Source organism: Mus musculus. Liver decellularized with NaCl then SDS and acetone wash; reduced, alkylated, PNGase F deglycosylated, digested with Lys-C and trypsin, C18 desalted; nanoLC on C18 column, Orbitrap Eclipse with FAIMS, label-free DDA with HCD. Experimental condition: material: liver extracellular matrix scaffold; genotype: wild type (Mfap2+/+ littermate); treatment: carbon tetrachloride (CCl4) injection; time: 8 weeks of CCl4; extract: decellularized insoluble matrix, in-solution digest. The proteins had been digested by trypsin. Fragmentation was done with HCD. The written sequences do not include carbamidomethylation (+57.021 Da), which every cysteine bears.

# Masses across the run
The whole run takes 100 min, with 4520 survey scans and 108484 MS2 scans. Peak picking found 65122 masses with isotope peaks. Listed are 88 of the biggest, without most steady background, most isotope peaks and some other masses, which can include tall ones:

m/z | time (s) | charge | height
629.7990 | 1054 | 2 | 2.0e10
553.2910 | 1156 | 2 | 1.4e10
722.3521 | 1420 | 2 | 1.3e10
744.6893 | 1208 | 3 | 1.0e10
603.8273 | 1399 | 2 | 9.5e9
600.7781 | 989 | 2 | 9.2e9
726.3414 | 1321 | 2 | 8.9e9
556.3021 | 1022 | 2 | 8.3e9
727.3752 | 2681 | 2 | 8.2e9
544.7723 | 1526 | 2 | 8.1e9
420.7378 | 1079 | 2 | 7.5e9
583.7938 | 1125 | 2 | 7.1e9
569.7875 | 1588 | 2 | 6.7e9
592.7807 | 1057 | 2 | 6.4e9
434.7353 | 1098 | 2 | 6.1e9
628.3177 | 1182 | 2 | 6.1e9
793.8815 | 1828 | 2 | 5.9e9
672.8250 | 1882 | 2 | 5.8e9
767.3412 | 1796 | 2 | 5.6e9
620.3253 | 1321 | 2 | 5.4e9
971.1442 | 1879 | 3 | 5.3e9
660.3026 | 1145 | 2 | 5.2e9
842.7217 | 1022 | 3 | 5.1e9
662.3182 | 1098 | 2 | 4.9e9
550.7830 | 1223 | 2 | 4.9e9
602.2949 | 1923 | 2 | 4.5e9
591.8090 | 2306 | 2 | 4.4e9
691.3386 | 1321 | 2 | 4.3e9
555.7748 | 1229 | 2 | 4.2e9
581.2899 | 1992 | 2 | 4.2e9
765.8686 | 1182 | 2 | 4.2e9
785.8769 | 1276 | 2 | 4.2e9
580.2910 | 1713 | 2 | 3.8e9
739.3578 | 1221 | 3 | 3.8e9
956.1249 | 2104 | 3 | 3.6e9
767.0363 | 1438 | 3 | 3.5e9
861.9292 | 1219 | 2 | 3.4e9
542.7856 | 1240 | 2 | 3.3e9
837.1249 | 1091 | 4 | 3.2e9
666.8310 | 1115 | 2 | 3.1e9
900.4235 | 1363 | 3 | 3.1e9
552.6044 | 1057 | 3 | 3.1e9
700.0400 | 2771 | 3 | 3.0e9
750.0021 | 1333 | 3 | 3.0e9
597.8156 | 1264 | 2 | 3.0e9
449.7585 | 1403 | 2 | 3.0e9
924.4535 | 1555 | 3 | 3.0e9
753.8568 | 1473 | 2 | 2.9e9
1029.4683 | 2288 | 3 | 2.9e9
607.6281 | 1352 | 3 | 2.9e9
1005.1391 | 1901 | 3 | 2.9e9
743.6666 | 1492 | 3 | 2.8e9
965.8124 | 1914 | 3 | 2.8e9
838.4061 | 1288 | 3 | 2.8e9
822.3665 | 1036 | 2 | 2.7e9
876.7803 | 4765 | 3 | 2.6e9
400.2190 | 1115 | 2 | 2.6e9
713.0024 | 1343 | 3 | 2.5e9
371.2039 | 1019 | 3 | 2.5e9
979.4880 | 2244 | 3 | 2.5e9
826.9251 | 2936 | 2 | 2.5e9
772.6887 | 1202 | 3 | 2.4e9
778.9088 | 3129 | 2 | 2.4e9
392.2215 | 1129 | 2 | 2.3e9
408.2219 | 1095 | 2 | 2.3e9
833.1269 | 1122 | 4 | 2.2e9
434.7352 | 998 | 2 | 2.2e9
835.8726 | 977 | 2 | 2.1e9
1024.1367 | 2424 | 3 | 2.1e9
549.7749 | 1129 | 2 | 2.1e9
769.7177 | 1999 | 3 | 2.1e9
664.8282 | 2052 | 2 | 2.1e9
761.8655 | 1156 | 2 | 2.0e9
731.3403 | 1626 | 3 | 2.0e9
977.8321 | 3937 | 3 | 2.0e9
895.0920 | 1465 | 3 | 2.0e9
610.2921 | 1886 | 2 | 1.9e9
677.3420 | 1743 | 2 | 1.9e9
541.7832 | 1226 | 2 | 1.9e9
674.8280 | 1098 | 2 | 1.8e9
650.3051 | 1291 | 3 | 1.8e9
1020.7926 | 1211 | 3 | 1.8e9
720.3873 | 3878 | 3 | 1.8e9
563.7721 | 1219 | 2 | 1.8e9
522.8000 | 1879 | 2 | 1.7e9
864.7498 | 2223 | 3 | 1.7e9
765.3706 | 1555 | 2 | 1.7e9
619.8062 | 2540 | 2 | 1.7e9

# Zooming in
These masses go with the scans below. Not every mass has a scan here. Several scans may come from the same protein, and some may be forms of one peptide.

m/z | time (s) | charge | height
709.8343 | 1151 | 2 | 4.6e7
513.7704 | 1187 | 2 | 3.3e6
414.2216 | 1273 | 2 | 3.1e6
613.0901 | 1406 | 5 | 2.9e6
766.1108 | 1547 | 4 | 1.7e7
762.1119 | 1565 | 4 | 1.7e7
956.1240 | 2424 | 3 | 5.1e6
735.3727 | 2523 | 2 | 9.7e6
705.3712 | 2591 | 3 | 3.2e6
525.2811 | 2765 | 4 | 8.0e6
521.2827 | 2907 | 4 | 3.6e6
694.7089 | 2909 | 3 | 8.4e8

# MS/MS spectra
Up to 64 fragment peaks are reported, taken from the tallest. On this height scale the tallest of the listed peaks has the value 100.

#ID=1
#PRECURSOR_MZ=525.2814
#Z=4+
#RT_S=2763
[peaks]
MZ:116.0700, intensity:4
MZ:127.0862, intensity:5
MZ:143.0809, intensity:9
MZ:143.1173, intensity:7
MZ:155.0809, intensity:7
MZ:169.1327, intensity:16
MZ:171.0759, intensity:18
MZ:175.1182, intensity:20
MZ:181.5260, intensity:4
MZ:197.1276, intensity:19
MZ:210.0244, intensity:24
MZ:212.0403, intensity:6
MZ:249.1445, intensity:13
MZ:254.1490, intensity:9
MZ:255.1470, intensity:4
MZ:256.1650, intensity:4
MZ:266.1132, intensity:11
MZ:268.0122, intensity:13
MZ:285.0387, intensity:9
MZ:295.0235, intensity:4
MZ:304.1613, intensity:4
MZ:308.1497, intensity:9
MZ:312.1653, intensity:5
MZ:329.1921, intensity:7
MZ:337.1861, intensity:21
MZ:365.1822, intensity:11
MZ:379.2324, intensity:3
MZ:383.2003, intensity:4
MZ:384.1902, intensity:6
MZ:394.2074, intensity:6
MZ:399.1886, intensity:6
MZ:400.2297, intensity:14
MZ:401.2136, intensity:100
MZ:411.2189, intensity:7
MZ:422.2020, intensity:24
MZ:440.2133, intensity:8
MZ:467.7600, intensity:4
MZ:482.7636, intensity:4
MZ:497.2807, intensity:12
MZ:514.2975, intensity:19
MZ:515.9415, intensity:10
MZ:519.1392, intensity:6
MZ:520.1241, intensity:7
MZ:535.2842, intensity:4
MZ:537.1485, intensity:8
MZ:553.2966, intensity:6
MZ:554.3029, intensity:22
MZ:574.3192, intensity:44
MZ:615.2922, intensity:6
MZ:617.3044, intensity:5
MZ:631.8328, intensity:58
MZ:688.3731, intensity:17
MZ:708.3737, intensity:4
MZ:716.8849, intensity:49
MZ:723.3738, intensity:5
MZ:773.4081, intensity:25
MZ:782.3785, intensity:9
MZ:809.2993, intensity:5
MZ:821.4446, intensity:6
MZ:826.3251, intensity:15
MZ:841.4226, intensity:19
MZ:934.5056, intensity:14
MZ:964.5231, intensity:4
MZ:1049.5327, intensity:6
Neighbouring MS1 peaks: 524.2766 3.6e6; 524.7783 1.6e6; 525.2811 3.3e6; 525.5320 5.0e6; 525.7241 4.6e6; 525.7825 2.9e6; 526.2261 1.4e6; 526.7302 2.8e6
Top hit: EGPVGLP(ox)GIDGRP(ox)GPIGPAGPR
Confidence: fair, 70%
Other contenders: EGPVGLP(ox)GIDGRPGP(ox)IGPAGPR [speculative, 5%]; something else [speculative, 25%]
Positional isomers that this scan does not fully resolve.
Protein: Collagen alpha-2(I) chain (Col1a2, Q01149), if the peptide is right
Matched peaks, taking the likeliest candidate: 175.1182 (y1); 329.1921 (y3); 400.2297 (y4); 497.2807 (y5); 249.1445 (y5²⁺); 554.3029 (y6); 934.5056 (y10); 467.7600 (y10²⁺); 574.3192 (y12²⁺); 631.8328 (y13²⁺); 688.3731 (y14²⁺); 716.8849 (y15²⁺); 773.4081 (y16²⁺); 515.9415 (y16³⁺); 440.2133 (b5); 553.2966 (b6); 255.1470 (y2-NH3); 312.1653 (y3-NH3); 383.2003 (y4-NH3); 708.3737 (y15-NH3²⁺); 821.4446 (y17-NH3²⁺); 266.1132 (b3-H2O); 365.1822 (b4-H2O); 422.2020 (b5-H2O); 535.2842 (b6-H2O); 841.4226 (b18-NH3²⁺); 127.0862 (internal GP-CO); 143.0809 (internal P(ox)G-CO); 155.0809 (internal GP); 169.1327 (internal PV-CO); 171.0759 (internal P(ox)G); 197.1276 (internal PV); 254.1490 (internal GPV); 399.1886 (internal P(ox)GID)

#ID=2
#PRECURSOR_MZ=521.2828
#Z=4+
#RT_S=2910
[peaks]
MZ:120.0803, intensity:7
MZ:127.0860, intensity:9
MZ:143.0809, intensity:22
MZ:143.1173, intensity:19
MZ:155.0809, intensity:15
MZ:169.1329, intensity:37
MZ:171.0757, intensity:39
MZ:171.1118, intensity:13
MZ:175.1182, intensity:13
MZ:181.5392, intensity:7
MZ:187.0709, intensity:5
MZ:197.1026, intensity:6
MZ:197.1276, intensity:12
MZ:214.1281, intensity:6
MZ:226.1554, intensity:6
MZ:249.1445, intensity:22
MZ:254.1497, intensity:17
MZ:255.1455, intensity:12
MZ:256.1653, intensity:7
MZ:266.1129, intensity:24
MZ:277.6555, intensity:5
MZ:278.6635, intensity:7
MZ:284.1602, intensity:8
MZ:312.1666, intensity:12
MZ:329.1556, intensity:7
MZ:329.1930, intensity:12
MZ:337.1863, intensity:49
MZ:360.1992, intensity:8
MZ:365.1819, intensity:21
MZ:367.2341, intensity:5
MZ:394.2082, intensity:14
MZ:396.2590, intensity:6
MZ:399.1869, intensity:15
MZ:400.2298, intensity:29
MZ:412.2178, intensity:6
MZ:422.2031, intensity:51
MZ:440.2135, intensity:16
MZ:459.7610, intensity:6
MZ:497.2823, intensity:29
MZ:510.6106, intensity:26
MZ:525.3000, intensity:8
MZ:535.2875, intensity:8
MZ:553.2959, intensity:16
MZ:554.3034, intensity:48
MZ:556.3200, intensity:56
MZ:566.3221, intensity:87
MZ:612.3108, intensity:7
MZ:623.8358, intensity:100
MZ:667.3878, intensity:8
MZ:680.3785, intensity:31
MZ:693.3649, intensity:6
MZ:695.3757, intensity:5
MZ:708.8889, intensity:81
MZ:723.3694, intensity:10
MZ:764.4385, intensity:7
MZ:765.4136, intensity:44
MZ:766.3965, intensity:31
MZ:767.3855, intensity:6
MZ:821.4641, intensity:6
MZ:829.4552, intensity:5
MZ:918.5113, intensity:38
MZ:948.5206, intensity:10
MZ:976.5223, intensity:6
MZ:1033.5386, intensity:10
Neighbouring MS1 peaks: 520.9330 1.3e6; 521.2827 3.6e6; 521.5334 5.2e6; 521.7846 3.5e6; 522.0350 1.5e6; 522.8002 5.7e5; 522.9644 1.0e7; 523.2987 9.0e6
Top hit: EGPVGLP(ox)GIDGRPGPIGPAGPR
Confidence: good, 90%
Protein: Collagen alpha-2(I) chain (Col1a2, Q01149)
Matched peaks: 175.1182 (y1); 329.1930 (y3); 400.2298 (y4); 497.2823 (y5); 249.1445 (y5²⁺); 554.3034 (y6); 277.6555 (y6²⁺); 667.3878 (y7); 764.4385 (y8); 821.4641 (y9); 918.5113 (y10); 459.7610 (y10²⁺); 566.3221 (y12²⁺); 623.8358 (y13²⁺); 680.3785 (y14²⁺); 708.8889 (y15²⁺); 765.4136 (y16²⁺); 510.6106 (y16³⁺); 948.5206 (y20²⁺); 187.0709 (b2); 440.2135 (b5); 553.2959 (b6); 723.3694 (b8); 255.1455 (y2-NH3); 312.1666 (y3-NH3); 266.1129 (b3-H2O); 365.1819 (b4-H2O); 422.2031 (b5-H2O); 535.2875 (b6-H2O); 412.2178 (a5); 525.3000 (a6); 695.3757 (a8); 127.0860 (internal GP-CO); 143.0809 (internal P(ox)G-CO); 143.1173 (internal GL-CO); 155.0809 (internal GP); 169.1329 (internal PV-CO); 171.0757 (internal P(ox)G); 171.1118 (internal GL); 197.1276 (internal PV); 214.1281 (internal GR); 254.1497 (internal GPV); 284.1602 (internal GLP(ox)); 329.1556 (internal DGR); 367.2341 (internal PVGL); 399.1869 (internal P(ox)GID); 612.3108 (internal P(ox)GIDGR)

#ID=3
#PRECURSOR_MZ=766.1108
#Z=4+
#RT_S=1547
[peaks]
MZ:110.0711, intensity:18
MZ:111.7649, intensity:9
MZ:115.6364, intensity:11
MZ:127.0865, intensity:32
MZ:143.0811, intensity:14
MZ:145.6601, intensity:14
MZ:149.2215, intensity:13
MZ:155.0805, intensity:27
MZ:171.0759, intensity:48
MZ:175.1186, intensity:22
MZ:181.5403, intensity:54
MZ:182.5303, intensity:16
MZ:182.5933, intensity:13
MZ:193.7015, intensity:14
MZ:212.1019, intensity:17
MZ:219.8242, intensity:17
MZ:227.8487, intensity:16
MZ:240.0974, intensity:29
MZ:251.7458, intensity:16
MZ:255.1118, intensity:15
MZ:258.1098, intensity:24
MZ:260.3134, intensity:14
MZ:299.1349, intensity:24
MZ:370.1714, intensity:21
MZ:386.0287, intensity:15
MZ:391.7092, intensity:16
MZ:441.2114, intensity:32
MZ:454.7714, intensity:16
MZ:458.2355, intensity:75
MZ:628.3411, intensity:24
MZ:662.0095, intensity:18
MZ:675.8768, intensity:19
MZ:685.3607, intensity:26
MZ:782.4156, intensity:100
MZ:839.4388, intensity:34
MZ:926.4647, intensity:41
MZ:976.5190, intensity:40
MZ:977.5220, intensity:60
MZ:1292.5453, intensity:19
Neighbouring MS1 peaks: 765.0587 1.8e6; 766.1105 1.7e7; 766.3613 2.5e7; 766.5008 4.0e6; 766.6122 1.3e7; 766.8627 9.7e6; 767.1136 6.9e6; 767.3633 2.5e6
Top hit: GPSGAP(ox)GP(ox)DGNKGEAGAVGAP(ox)GSAGASGPGGLPGER
Confidence: speculative, 25%
Other contenders: something else [fair, 75%]
Protein: Collagen alpha-2(I) chain (Col1a2, Q01149), if the peptide is right
Matched peaks: 175.1186 (y1); 458.2355 (y4); 628.3411 (y6); 685.3607 (y7); 782.4156 (y8); 391.7092 (y8²⁺); 839.4388 (y9); 926.4647 (y10); 155.0805 (b2); 299.1349 (b4); 370.1714 (b5); 441.2114 (y4-NH3); 127.0865 (a2); 143.0811 (internal P(ox)G-CO); 171.0759 (internal P(ox)G); 212.1019 (internal GPG); 240.0974 (internal GEA-H2O); 258.1098 (internal GEA)

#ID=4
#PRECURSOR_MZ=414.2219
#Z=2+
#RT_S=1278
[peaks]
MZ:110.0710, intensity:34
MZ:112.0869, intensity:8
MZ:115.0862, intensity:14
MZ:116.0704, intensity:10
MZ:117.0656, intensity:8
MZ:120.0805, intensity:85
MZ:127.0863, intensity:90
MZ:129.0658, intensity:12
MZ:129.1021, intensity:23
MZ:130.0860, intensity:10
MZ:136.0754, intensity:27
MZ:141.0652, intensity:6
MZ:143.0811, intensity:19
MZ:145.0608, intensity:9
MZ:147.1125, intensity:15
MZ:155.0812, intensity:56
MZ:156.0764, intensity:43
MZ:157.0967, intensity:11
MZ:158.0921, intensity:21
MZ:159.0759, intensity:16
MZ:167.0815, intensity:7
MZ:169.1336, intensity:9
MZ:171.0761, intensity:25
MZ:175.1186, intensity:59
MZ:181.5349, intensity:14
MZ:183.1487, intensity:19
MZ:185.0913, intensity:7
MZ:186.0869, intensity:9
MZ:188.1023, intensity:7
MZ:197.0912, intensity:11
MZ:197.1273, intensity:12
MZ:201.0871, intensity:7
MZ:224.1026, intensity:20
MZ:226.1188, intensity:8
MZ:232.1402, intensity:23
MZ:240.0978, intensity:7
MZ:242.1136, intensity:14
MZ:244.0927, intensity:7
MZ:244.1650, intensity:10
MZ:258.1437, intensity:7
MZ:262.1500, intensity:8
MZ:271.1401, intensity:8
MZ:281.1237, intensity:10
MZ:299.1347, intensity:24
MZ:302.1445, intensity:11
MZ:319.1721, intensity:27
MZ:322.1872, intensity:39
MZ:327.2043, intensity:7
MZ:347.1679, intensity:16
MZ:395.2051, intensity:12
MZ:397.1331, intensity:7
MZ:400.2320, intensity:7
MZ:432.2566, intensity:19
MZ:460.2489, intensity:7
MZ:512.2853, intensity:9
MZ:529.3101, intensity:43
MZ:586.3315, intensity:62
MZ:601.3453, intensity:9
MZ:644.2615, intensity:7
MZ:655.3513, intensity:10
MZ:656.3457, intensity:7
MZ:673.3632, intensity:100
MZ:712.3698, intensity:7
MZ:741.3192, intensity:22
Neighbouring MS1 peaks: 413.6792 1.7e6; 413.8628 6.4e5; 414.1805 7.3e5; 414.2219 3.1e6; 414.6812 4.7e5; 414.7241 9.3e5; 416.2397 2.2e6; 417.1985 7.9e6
Top hit: GPSGPIGSR
Confidence: firm, 99%
Protein: Collagen alpha-2(I) chain (Col1a2, Q01149)
Matched peaks: 175.1186 (y1); 262.1500 (y2); 319.1721 (y3); 432.2566 (y4); 529.3101 (y5); 586.3315 (y6); 673.3632 (y7); 155.0812 (b2); 242.1136 (b3); 299.1347 (b4); 158.0921 (y1-NH3); 302.1445 (y3-NH3); 512.2853 (y5-NH3); 655.3513 (y7-H2O); 224.1026 (b3-H2O); 281.1237 (b4-H2O); 127.0863 (a2); 271.1401 (a4); 117.0656 (internal SG-CO); 145.0608 (internal SG); 157.0967 (internal PS-CO); 167.0815 (internal PS-H2O); 185.0913 (internal PS); 258.1437 (internal IGS); 112.0869 (immonium R-NH3)

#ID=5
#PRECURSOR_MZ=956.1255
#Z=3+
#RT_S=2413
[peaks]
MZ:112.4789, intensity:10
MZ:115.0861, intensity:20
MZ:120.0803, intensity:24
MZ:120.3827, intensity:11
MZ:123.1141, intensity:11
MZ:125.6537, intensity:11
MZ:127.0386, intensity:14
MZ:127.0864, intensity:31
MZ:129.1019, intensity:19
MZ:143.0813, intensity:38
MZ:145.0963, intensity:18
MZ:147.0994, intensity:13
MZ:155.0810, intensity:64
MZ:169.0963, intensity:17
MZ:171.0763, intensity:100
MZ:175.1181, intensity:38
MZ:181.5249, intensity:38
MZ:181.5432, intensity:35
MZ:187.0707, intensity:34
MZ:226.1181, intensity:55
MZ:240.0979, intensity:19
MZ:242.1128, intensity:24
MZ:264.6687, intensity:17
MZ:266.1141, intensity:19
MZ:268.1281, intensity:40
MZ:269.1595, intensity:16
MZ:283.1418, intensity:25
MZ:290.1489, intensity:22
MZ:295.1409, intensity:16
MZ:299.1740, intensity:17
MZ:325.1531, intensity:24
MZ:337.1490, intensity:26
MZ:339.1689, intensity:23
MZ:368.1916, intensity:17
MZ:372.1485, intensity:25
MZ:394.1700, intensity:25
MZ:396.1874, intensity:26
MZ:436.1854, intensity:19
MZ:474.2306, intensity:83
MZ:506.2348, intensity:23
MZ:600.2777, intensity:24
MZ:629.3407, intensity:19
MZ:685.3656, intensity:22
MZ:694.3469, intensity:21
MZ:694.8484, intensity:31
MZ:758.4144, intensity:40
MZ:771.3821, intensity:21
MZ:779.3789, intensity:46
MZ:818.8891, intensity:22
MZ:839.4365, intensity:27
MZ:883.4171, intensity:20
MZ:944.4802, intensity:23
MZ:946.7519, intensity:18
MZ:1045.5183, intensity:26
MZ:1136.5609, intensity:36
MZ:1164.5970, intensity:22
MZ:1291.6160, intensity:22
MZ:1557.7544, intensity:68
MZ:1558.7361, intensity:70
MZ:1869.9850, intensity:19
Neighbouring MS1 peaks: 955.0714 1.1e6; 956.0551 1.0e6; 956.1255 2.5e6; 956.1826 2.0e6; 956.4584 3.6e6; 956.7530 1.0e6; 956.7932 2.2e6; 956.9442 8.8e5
Top hit: GEQGPAGPP(ox)GFQGLP(ox)GPSGTTGEVGKP(ox)GER
Confidence: speculative, 35%
Other contenders: something else [fair, 65%]
Protein: Collagen alpha-2(I) chain (Col1a2, Q01149), if the peptide is right
Matched peaks: 175.1181 (y1); 474.2306 (y4); 758.4144 (y7); 944.4802 (y9); 1045.5183 (y10); 694.3469 (y14²⁺); 1557.7544 (y16); 779.3789 (y16²⁺); 187.0707 (b2); 372.1485 (b4); 1291.6160 (b14-H2O); 1558.7361 (b17-H2O); 226.1181 (internal GPA); 242.1128 (internal GPS); 268.1281 (internal GPP(ox)); 283.1418 (internal QGP); 325.1531 (internal GPP(ox)G); 339.1689 (internal AGPP(ox)); 600.2777 (internal PP(ox)GFQG); 120.0803 (immonium F); 694.8484 (y14²⁺+i)

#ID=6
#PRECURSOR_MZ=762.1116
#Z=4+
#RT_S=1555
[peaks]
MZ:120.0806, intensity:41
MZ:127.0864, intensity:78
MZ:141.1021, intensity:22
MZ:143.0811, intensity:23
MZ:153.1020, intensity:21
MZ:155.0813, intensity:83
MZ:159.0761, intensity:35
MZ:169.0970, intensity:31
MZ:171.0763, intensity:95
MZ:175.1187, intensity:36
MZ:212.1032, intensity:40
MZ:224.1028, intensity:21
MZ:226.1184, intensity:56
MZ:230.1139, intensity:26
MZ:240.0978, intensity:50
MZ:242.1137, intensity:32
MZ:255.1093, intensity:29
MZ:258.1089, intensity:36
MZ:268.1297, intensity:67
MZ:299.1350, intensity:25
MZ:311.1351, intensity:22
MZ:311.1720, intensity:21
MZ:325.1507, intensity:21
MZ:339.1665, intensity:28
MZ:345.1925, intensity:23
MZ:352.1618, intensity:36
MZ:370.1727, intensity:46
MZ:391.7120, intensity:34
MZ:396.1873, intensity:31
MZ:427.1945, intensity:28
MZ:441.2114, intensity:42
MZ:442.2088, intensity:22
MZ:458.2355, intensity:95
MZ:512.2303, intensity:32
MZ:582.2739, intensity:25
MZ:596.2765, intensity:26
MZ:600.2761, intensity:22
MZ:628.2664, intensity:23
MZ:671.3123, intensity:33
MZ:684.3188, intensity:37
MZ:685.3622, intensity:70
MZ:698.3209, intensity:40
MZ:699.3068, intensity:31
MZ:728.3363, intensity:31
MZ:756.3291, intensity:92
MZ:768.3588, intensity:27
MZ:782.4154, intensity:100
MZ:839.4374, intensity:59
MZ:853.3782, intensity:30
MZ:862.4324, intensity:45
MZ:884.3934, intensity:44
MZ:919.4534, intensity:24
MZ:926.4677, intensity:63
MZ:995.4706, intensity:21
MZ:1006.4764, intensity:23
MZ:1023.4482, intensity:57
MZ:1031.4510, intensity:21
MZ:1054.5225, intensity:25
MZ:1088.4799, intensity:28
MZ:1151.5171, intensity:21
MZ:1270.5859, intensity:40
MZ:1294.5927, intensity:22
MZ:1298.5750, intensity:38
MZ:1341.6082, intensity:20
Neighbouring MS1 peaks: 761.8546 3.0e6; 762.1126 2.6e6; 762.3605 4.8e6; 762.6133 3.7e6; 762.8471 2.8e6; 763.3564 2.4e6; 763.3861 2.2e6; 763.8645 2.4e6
Top hit: GPSGAP(ox)GPDGNKGEAGAVGAP(ox)GSAGASGPGGLPGER
Confidence: speculative, 30%
Other contenders: something else [fair, 70%]
Protein: Collagen alpha-2(I) chain (Col1a2, Q01149), if the peptide is right
Matched peaks: 175.1187 (y1); 458.2355 (y4); 685.3622 (y7); 782.4154 (y8); 391.7120 (y8²⁺); 839.4374 (y9); 926.4677 (y10); 1054.5225 (y12); 155.0813 (b2); 242.1137 (b3); 299.1350 (b4); 370.1727 (b5); 768.3588 (b18²⁺); 1294.5927 (b32²⁺); 441.2114 (y4-NH3); 224.1028 (b3-H2O); 352.1618 (b5-H2O); 127.0864 (a2); 212.1032 (internal GPG); 240.0978 (internal GEA-H2O); 258.1089 (internal GEA); 268.1297 (internal P(ox)GP); 339.1665 (internal AP(ox)GP)

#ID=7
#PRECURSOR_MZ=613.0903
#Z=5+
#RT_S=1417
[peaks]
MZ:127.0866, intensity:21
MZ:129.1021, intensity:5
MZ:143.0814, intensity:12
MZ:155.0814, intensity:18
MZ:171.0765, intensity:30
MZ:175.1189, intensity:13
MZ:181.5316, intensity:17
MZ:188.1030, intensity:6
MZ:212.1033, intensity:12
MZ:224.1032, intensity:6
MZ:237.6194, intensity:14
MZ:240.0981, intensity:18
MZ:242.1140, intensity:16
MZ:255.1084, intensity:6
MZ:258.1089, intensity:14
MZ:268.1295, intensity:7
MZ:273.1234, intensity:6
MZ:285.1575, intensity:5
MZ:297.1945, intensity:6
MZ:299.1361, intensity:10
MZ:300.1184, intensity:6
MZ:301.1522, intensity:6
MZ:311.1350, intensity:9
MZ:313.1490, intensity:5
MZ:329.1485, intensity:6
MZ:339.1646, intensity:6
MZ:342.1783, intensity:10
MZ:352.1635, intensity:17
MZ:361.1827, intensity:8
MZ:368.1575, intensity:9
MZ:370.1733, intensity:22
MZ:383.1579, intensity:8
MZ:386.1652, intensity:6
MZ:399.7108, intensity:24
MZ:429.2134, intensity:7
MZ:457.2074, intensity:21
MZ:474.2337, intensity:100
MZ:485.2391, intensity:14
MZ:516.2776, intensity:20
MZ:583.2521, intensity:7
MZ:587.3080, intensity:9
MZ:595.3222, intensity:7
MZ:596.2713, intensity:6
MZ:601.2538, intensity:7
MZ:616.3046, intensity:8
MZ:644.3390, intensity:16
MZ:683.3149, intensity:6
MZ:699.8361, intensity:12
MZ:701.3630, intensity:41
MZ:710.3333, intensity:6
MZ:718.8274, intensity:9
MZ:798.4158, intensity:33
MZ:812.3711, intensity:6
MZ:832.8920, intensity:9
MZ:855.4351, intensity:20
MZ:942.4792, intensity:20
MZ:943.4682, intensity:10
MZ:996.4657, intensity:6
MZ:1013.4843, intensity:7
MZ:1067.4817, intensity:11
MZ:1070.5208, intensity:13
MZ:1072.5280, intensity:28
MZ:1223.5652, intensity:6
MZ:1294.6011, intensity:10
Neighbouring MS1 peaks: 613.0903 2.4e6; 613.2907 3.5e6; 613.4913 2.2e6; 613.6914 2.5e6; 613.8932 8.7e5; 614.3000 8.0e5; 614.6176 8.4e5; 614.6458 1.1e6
Top hit: GPSGAP(ox)GPDGNKGEAGAVGAP(ox)GSAGASGPGGLP(ox)GER
Confidence: tentative, 55%
Other contenders: something else [tentative, 45%]
Protein: Collagen alpha-2(I) chain (Col1a2, Q01149), if the peptide is right
Matched peaks: 175.1189 (y1); 361.1827 (y3); 474.2337 (y4); 237.6194 (y4²⁺); 587.3080 (y5); 644.3390 (y6); 701.3630 (y7); 798.4158 (y8); 399.7108 (y8²⁺); 855.4351 (y9); 942.4792 (y10); 1013.4843 (y11); 1070.5208 (y12); 699.8361 (y16²⁺); 155.0814 (b2); 242.1140 (b3); 299.1361 (b4); 370.1733 (b5); 683.3149 (b16²⁺); 718.8274 (b17²⁺); 996.4657 (b24²⁺); 1294.6011 (b32²⁺); 457.2074 (y4-NH3); 285.1575 (y5-H2O²⁺); 342.1783 (y7-H2O²⁺); 224.1032 (b3-H2O); 352.1635 (b5-H2O); 127.0866 (a2); 143.0814 (internal P(ox)G-CO); 171.0765 (internal P(ox)G); 212.1033 (internal GPG); 240.0981 (internal GEA-H2O); 258.1089 (internal GEA); 268.1295 (internal P(ox)GP); 300.1184 (internal P(ox)GE); 313.1490 (internal PSGA); 329.1485 (internal SGAP(ox)); 339.1646 (internal AP(ox)GP); 383.1579 (internal P(ox)GPD); 386.1652 (internal P(ox)GSAG); 429.2134 (internal NKGE)

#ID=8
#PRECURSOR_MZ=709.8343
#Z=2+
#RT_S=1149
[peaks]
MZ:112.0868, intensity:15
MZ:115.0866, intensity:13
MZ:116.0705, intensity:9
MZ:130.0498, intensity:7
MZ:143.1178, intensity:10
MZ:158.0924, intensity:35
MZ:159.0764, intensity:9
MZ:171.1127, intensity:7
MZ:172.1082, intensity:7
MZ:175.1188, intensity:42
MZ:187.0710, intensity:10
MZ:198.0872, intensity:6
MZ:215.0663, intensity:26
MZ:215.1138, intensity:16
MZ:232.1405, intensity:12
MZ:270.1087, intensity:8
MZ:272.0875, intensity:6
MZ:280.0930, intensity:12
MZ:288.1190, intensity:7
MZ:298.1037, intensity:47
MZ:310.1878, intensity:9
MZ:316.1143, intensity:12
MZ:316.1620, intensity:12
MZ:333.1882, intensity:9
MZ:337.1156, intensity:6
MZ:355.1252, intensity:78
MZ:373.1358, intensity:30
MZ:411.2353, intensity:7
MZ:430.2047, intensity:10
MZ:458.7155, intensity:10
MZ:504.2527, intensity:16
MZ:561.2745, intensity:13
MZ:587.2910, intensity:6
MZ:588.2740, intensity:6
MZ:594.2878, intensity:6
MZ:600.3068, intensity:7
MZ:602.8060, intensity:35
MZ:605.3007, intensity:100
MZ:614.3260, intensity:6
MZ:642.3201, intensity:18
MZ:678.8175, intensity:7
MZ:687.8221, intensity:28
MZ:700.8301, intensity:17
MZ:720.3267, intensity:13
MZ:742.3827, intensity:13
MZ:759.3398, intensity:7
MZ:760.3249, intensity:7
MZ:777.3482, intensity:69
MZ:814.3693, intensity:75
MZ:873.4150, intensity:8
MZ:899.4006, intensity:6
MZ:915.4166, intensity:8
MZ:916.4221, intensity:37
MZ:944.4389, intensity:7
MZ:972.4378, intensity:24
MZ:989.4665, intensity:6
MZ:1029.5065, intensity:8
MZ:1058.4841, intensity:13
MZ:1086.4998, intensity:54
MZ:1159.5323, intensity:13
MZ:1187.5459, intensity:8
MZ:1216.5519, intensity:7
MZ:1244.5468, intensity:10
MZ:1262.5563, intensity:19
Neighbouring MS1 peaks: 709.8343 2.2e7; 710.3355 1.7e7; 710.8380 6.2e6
Top hit: (fo)-GETGLRGDTGNTGR
Confidence: good, 90%
Protein: Collagen alpha-2(I) chain (Col1a2, Q01149)
Matched peaks: 175.1188 (y1); 232.1405 (y2); 333.1882 (y3); 504.2527 (y5); 605.3007 (y6); 720.3267 (y7); 777.3482 (y8); 602.8060 (y12²⁺); 215.0663 (b2); 316.1143 (b3); 373.1358 (b4); 642.3201 (b6); 814.3693 (b8); 915.4166 (b9); 972.4378 (b10); 1244.5468 (b13); 158.0924 (y1-NH3); 215.1138 (y2-NH3); 316.1620 (y3-NH3); 430.2047 (y4-NH3); 587.2910 (y6-H2O); 588.2740 (y6-NH3); 759.3398 (y8-H2O); 760.3249 (y8-NH3); 916.4221 (y9-NH3); 458.7155 (y9-NH3²⁺); 1029.5065 (y10-NH3); 594.2878 (y12-NH3²⁺); 298.1037 (b3-H2O); 355.1252 (b4-H2O); 187.0710 (a2); 288.1190 (a3); 614.3260 (a6); 944.4389 (a10); 1216.5519 (a13); 700.8301 (precursor-H2O²⁺); 143.1178 (internal GL-CO); 159.0764 (internal TG); 171.1127 (internal GL); 112.0868 (immonium R-NH3)

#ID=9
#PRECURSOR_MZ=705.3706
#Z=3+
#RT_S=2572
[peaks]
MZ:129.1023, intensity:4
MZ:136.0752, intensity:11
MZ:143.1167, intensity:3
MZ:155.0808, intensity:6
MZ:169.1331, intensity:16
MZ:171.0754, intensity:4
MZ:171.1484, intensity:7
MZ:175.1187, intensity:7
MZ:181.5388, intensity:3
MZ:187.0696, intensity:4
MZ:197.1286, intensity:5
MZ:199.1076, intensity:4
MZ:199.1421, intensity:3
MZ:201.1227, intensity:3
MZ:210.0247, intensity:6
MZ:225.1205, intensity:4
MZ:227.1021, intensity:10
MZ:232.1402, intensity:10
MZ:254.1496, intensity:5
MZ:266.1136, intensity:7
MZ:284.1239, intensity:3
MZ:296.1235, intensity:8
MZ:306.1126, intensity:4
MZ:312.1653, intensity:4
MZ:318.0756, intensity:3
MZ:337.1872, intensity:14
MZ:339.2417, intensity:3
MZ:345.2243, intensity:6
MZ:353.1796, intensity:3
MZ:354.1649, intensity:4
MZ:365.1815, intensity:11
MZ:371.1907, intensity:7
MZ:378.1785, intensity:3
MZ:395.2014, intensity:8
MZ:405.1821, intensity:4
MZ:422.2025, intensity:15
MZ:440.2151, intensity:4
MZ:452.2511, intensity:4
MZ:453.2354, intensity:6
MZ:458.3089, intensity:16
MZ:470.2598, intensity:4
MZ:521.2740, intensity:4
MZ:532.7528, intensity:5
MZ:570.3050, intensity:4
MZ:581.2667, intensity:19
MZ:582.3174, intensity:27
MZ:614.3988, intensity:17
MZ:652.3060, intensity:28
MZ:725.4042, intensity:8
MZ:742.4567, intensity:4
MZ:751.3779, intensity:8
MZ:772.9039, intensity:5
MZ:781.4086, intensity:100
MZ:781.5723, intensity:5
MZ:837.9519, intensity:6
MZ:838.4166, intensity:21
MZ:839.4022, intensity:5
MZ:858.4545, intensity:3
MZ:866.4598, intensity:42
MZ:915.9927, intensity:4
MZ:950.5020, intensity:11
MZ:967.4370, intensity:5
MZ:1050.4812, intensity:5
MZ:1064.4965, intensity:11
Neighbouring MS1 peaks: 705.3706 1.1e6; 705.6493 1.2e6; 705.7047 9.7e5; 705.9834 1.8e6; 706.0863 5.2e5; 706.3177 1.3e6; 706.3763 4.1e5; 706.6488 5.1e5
Top hit: EGPVGLP(ox)GIDGRP(ox)GPIGP(ox)AGPR
Confidence: speculative, 25%
Other contenders: EGPVGLP(ox)GIDGRP(ox)GPIGPAGP(ox)R [speculative, 10%]; something else [fair, 65%]
Positional isomers that this scan does not fully resolve.
Protein: Collagen alpha-2(I) chain (Col1a2, Q01149), if the peptide is right
Matched peaks, taking the likeliest candidate: 175.1187 (y1); 570.3050 (y6); 950.5020 (y10); 582.3174 (y12²⁺); 781.4086 (y16²⁺); 837.9519 (y17²⁺); 866.4598 (y18²⁺); 915.9927 (y19²⁺); 187.0696 (b2); 284.1239 (b3); 440.2151 (b5); 772.9039 (b16²⁺); 312.1653 (y3-NH3); 266.1136 (b3-H2O); 365.1815 (b4-H2O); 422.2025 (b5-H2O); 155.0808 (internal GP); 169.1331 (internal PV-CO); 171.0754 (internal P(ox)G); 197.1286 (internal PV); 254.1496 (internal GPV); 452.2511 (internal PIGP(ox)A)

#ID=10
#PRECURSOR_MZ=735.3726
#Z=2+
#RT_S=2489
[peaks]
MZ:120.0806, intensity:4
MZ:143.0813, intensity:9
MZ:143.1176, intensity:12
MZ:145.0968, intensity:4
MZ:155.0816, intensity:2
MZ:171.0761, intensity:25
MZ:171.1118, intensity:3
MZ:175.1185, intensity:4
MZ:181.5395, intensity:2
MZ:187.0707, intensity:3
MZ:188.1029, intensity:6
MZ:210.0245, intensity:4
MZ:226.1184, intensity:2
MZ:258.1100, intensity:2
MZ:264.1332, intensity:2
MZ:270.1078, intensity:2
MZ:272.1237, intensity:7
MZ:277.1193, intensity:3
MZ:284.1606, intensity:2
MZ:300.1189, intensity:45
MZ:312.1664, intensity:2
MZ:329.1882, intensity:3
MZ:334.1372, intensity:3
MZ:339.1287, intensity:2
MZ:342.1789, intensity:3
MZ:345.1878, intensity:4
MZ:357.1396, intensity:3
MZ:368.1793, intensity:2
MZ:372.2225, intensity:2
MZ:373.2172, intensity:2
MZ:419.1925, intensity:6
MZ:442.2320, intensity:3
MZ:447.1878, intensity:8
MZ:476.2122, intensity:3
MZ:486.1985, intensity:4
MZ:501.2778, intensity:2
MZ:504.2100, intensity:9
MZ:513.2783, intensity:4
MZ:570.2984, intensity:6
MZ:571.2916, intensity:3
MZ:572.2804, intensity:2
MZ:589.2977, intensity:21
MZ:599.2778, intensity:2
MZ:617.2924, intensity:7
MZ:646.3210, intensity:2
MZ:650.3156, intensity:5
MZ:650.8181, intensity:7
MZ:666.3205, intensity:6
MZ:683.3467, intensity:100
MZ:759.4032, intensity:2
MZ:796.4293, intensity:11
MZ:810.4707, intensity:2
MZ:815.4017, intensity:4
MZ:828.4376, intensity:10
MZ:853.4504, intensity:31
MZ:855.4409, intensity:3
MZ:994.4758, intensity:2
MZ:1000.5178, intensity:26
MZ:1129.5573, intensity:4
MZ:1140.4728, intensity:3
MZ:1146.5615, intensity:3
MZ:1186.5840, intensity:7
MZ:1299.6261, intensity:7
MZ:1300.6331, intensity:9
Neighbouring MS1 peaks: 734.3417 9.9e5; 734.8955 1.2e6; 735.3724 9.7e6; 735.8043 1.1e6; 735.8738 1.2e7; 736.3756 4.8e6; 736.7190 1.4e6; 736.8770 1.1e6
Top hit: GLP(ox)GEFGLP(ox)GP(ox)AGPR
Confidence: tentative, 45%
Other contenders: GLP(ox)GEFGLP(ox)GPAGP(ox)R [speculative, 30%]; something else [speculative, 25%]
Positional isomers that this scan does not fully resolve.
Protein: Collagen alpha-2(I) chain (Col1a2, Q01149), if the peptide is right
Matched peaks, taking the likeliest candidate: 175.1185 (y1); 329.1882 (y3); 513.2783 (y5); 570.2984 (y6); 683.3467 (y7); 342.1789 (y7²⁺); 796.4293 (y8); 853.4504 (y9); 1000.5178 (y10); 1129.5573 (y11); 1186.5840 (y12); 1299.6261 (y13); 650.3156 (y13²⁺); 171.1118 (b2); 284.1606 (b3); 617.2924 (b6); 312.1664 (y3-NH3); 666.3205 (y7-NH3); 599.2778 (b6-H2O); 143.1176 (a2); 589.2977 (a6); 143.0813 (internal P(ox)G-CO); 155.0816 (internal GP); 171.0761 (internal P(ox)G); 187.0707 (internal GE); 226.1184 (internal AGP); 277.1193 (internal EF); 300.1189 (internal P(ox)GE); 334.1372 (internal GEF); 447.1878 (internal P(ox)GEF); 504.2100 (internal P(ox)GEFG); 120.0806 (immonium F); 650.8181 (y13²⁺+i); 1300.6331 (y13+i)

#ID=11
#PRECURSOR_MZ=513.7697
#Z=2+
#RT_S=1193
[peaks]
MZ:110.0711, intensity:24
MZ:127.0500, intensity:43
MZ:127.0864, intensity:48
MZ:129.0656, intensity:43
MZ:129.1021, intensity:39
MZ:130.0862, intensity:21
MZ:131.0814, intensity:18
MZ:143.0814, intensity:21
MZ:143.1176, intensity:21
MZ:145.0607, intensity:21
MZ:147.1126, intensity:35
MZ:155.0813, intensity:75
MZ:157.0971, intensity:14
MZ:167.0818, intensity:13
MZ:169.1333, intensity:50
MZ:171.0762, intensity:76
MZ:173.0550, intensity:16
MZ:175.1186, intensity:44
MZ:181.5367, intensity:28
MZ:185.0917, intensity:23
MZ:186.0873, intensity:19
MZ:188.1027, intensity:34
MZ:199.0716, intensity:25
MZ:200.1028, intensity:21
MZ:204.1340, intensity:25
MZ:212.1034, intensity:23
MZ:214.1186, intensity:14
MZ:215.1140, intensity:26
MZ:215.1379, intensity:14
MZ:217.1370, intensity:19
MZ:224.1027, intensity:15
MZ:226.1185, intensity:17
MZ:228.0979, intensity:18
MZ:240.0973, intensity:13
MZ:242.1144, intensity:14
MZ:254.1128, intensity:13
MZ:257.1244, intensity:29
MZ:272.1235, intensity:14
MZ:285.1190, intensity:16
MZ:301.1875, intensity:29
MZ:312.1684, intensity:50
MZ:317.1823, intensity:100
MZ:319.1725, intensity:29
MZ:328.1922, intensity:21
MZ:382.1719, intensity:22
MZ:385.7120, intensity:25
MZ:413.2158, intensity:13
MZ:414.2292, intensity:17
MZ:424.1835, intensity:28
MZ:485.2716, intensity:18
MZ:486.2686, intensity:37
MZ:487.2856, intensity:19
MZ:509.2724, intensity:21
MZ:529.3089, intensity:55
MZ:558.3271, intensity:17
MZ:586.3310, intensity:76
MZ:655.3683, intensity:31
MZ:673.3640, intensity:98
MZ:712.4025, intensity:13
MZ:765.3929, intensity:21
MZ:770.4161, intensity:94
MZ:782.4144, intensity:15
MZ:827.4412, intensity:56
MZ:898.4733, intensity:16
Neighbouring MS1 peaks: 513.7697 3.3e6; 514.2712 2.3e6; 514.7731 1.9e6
Against scan 4, this peptide measures about 199.10 Da heavier. Recurring here: that scan's y1, y3, y5, y6 and y7.
Top hit: GAAGPSGPIGSR
Confidence: firm, 99%
Protein: Collagen alpha-2(I) chain (Col1a2, Q01149)
Matched peaks: 175.1186 (y1); 319.1725 (y3); 529.3089 (y5); 586.3310 (y6); 673.3640 (y7); 770.4161 (y8); 385.7120 (y8²⁺); 827.4412 (y9); 898.4733 (y10); 129.0656 (b2); 200.1028 (b3); 257.1244 (b4); 765.3929 (b10); 224.1027 (internal GPS-H2O); 226.1185 (internal AGP); 242.1144 (internal GPS); 509.2724 (internal PSGPIG)

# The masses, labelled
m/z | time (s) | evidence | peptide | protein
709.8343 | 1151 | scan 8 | (fo)-GETGLRGDTGNTGR | Col1a2
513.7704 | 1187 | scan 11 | GAAGPSGPIGSR | Col1a2
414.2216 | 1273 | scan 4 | GPSGPIGSR | Col1a2
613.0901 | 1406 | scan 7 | GPSGAP(ox)GPDGNKGEAGAVGAP(ox)GSAGASGPGGLP(ox)GER (uncertain) | Col1a2, if the peptide is right
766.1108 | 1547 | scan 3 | GPSGAP(ox)GP(ox)DGNKGEAGAVGAP(ox)GSAGASGPGGLPGER (only a guess) | Col1a2, if the peptide is right
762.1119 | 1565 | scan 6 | GPSGAP(ox)GPDGNKGEAGAVGAP(ox)GSAGASGPGGLPGER (only a guess) | Col1a2, if the peptide is right
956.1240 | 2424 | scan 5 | GEQGPAGPP(ox)GFQGLP(ox)GPSGTTGEVGKP(ox)GER (only a guess) | Col1a2, if the peptide is right
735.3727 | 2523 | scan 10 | GLP(ox)GEFGLP(ox)GP(ox)AGPR (only a guess) | Col1a2, if the peptide is right
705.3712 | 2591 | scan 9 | EGPVGLP(ox)GIDGRP(ox)GPIGP(ox)AGPR (only a guess) | Col1a2, if the peptide is right
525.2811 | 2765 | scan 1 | EGPVGLP(ox)GIDGRP(ox)GPIGPAGPR (uncertain) | Col1a2, if the peptide is right
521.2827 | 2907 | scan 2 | EGPVGLP(ox)GIDGRPGPIGPAGPR | Col1a2
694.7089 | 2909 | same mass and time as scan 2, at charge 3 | EGPVGLP(ox)GIDGRPGPIGPAGPR | Col1a2

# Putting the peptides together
- Scans 2, 4, 8 and 11: 4 peptides of Collagen alpha-2(I) chain (Col1a2, Q01149). These scans cover residues 471-492, 604-615 and 664-677 of its 1372 residues. Scans 1, 3, 5, 6, 7, 9 and 10 may belong here too.